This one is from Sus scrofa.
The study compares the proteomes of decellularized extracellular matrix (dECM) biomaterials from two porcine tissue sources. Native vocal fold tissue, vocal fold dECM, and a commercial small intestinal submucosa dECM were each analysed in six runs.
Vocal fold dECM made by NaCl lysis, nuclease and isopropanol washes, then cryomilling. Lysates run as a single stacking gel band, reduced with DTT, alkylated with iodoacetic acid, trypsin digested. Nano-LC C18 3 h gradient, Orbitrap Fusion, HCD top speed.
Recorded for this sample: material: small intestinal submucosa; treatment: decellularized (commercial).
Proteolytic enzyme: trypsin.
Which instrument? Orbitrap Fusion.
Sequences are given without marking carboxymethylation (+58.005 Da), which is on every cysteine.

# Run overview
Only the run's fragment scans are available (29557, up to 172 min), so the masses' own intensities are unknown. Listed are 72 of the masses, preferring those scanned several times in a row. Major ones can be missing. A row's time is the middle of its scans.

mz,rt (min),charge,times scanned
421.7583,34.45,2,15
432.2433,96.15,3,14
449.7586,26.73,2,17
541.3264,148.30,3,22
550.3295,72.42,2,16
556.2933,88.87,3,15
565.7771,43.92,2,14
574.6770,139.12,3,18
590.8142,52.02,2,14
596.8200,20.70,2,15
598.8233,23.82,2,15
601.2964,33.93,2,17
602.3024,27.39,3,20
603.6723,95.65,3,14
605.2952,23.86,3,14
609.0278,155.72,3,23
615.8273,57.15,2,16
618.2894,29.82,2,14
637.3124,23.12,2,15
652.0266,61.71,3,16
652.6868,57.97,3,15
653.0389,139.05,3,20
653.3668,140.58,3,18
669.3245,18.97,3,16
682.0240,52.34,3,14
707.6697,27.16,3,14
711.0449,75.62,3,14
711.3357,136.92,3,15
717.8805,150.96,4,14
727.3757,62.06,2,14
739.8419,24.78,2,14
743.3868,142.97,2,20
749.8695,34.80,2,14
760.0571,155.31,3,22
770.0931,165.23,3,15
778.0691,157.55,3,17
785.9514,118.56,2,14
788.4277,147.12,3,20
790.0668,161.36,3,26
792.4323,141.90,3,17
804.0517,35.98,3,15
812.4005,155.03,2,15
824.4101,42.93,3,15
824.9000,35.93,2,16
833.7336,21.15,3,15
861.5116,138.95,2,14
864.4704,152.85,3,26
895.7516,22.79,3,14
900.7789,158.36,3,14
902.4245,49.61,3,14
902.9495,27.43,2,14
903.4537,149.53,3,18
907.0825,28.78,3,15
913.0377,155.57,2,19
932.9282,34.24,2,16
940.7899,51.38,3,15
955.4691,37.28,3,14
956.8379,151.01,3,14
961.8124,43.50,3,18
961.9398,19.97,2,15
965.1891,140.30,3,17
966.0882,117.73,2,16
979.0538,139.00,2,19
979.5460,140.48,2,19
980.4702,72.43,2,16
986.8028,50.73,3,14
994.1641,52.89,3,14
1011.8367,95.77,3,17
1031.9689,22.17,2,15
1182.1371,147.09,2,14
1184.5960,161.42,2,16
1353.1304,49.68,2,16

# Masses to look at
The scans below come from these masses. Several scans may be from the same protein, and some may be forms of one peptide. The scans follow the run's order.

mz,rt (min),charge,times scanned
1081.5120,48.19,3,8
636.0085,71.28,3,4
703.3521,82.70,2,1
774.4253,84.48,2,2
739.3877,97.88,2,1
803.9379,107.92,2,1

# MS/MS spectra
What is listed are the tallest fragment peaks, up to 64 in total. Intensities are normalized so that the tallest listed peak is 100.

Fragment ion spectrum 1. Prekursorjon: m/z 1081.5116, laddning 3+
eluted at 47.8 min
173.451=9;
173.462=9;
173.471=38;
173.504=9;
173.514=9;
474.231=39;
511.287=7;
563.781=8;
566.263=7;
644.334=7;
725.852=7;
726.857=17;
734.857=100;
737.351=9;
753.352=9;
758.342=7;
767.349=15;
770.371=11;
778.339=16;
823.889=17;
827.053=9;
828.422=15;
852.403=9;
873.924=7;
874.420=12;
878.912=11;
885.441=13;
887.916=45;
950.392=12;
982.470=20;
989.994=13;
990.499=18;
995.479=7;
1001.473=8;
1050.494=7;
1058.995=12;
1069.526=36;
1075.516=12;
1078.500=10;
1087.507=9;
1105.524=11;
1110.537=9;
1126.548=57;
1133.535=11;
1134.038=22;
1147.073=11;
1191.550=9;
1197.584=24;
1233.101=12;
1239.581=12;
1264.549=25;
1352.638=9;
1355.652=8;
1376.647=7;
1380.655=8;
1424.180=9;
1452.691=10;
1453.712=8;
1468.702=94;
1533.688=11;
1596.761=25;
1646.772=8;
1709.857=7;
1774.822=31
Fragment assignments: -
Candidate peptides: unidentified

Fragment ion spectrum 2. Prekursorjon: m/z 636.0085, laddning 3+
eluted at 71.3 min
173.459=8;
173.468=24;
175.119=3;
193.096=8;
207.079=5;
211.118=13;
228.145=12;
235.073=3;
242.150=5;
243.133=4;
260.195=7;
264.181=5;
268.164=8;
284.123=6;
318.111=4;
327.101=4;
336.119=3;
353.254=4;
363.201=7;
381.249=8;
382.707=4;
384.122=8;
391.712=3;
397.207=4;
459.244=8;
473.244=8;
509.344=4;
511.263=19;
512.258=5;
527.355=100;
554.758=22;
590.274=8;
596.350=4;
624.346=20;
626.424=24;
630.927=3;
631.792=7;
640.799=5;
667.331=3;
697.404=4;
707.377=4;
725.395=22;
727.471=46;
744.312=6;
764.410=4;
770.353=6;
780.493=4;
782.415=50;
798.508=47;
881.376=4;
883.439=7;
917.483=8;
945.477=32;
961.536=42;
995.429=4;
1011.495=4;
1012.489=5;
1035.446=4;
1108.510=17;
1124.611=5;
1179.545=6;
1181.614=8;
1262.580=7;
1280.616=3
Fragment assignments:
* 207.079 = M[+31.9898]A-CO internal
* 211.118 = b2-NH3
* 228.145 = b2
* 235.073 = M[+31.9898]A internal
* 243.133 = EI internal
* 260.195 = y2
* 264.181 = y5^2
* 268.164 = PGL internal
* 284.123 = PGE internal
* 318.111 = M[+31.9898]AT-H2O internal
* 327.101 = YM[+31.9898] internal
* 336.119 = M[+31.9898]AT internal
* 363.201 = b7^2
* 381.249 = PGLL internal
* 382.707 = b8-H2O^2
* 384.122 = GYM[+31.9898] internal
* 391.712 = b8^2
* 397.207 = PGEI internal
* 473.244 = b9^2
* 511.263 = b5
* 527.355 = y5
* 554.758 = b10^2
* 590.274 = b11^2
* 596.350 = a6
* 624.346 = b6
* 626.424 = y6
* 631.792 = b12-H2O^2
* 640.799 = b12^2
* 697.404 = a7
* 707.377 = b7-H2O
* 725.395 = b7
* 727.471 = y7
* 764.410 = b8-H2O
* 780.493 = y8-H2O
* 782.415 = b8
* 798.508 = y8
* 917.483 = a9
* 945.477 = b9
* 961.536 = y9
* 1108.510 = b10
* 1124.611 = y10
* 1179.545 = b11
* 1181.614 = y11
* 1262.580 = b12-H2O
Candidate peptides:
1. ARPGEITGYM[+31.9898]ATVPGLLK: strong, 90%
From: Myeloid associated differentiation marker (MYADM, A0A8D1RZD6)

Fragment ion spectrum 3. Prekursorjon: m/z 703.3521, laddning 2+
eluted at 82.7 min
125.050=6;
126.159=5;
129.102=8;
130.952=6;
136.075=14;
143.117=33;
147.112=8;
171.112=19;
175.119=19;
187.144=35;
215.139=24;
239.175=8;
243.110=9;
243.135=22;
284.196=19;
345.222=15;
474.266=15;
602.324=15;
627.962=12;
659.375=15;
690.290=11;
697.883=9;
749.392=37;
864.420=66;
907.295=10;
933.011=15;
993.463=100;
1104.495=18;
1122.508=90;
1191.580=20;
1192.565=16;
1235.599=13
Fragment assignments:
* 143.117 = a2
* 171.112 = b2
* 175.119 = y1
* 215.139 = LE-CO internal
* 243.135 = LE internal
* 284.196 = b3
* 345.222 = y3
* 474.266 = y4
* 602.324 = y5
* 749.392 = y6
* 864.420 = y7
* 993.463 = y8
* 1104.495 = y9-H2O
* 1122.508 = y9
Candidate peptides:
1. GLLEEDFQEVAR: very strong, 99%
From: Serine hydroxymethyltransferase (SHMT1, A0A286ZSR0)

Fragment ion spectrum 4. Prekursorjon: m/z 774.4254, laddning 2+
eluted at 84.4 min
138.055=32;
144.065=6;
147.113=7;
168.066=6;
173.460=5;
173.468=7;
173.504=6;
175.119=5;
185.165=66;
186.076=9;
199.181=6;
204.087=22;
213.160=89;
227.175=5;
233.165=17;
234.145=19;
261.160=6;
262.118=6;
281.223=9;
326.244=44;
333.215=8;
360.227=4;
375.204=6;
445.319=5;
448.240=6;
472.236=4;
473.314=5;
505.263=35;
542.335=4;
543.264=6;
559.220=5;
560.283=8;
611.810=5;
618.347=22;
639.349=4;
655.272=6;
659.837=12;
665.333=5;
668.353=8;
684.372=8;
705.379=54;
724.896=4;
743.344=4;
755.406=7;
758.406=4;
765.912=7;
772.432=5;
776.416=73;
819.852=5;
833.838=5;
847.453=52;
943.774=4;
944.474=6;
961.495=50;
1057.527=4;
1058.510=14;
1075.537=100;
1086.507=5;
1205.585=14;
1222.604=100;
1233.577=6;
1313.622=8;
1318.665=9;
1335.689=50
Fragment assignments:
* 147.113 = y1
* 185.165 = a2
* 199.181 = LL-CO internal
* 213.160 = b2
* 227.175 = LL internal
* 233.165 = LF-CO internal
* 234.145 = y2
* 261.160 = LF internal
* 262.118 = FN internal
* 326.244 = b3
* 333.215 = y3
* 375.204 = LFN internal
* 445.319 = a4
* 448.240 = y4
* 473.314 = b4
* 505.263 = y5
* 611.810 = y12^2
* 618.347 = y6
* 659.837 = y13-NH3^2
* 668.353 = y13^2
* 684.372 = b6-NH3
* 705.379 = y7
* 724.896 = y14^2
* 755.406 = b7-NH3
* 758.406 = y8-H2O
* 765.912 = prec-NH3^2
* 772.432 = b7
* 776.416 = y8
* 847.453 = y9
* 944.474 = y10-NH3
* 961.495 = y10
* 1057.527 = y11-H2O
* 1058.510 = y11-NH3
* 1075.537 = y11
* 1205.585 = y12-NH3
* 1222.604 = y12
* 1318.665 = y13-NH3
* 1335.689 = y13
Candidate peptides:
1. VLLFNNAASLGDVSK: very strong, 99%
From: Sepiapterin reductase (SPR, A0A480ZCU6)

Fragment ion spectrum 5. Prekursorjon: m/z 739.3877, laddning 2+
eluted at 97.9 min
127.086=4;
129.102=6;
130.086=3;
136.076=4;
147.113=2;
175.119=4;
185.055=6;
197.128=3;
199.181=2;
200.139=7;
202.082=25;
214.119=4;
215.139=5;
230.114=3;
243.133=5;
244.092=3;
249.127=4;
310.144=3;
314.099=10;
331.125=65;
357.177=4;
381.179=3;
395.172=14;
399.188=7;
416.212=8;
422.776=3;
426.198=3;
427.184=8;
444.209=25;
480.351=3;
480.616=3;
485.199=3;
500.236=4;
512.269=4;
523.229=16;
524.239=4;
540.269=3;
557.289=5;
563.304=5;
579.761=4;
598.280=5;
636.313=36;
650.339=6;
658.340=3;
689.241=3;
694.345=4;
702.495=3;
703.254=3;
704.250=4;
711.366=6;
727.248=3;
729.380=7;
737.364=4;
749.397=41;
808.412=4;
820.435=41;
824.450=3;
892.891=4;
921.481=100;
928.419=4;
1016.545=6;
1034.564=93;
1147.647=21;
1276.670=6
Fragment assignments:
* 175.119 = y1
* 185.055 = b2-NH3
* 197.128 = LT-H2O internal
* 202.082 = b2
* 215.139 = LT internal
* 243.133 = EI internal
* 244.092 = NE internal
* 314.099 = b3-NH3
* 331.125 = b3
* 357.177 = NEI internal
* 395.172 = y3
* 416.212 = a4
* 426.198 = b4-H2O
* 427.184 = b4-NH3
* 444.209 = b4
* 523.229 = y4
* 540.269 = b5-NH3
* 557.289 = b5
* 636.313 = y5
* 658.340 = b6
* 711.366 = b7-H2O
* 729.380 = b7
* 749.397 = y6
* 820.435 = y7
* 824.450 = b8-H2O
* 921.481 = y8
* 1034.564 = y9
* 1147.647 = y10
Candidate peptides:
1. SNEILTAIIQGM[+31.9898]R: strong, 90%
From: Importin subunit beta-1 (A0A4X1UNJ1)

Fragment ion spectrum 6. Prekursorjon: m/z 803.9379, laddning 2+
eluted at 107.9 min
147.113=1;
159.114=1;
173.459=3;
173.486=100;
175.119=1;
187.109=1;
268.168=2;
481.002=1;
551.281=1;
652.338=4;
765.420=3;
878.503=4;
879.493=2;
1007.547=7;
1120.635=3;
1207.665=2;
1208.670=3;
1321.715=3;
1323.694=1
Fragment assignments:
* 147.113 = y1
* 159.114 = a2
* 187.109 = b2
* 268.168 = b3-H2O
* 551.281 = y4
* 652.338 = y5
* 765.420 = y6
* 878.503 = y7
* 1007.547 = y8
* 1120.635 = y9
* 1207.665 = y10
* 1208.670 = y10+i
* 1321.715 = y11
Candidate peptides:
1. VSVNSLELLTQFEK: very strong, 99%
From: Vitamin K-dependent protein S (A0A8D0MVW2)

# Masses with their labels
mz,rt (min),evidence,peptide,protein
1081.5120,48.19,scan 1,unknown,-
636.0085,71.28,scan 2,ARPGEITGYM[+31.9898]ATVPGLLK,MYADM
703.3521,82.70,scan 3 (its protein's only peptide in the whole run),GLLEEDFQEVAR,SHMT1 (rests on one peptide)
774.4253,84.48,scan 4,VLLFNNAASLGDVSK,SPR
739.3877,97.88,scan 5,SNEILTAIIQGM[+31.9898]R,Importin subunit beta-1 (A0A4X1UNJ1)
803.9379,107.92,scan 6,VSVNSLELLTQFEK,Vitamin K-dependent protein S (A0A8D0MVW2)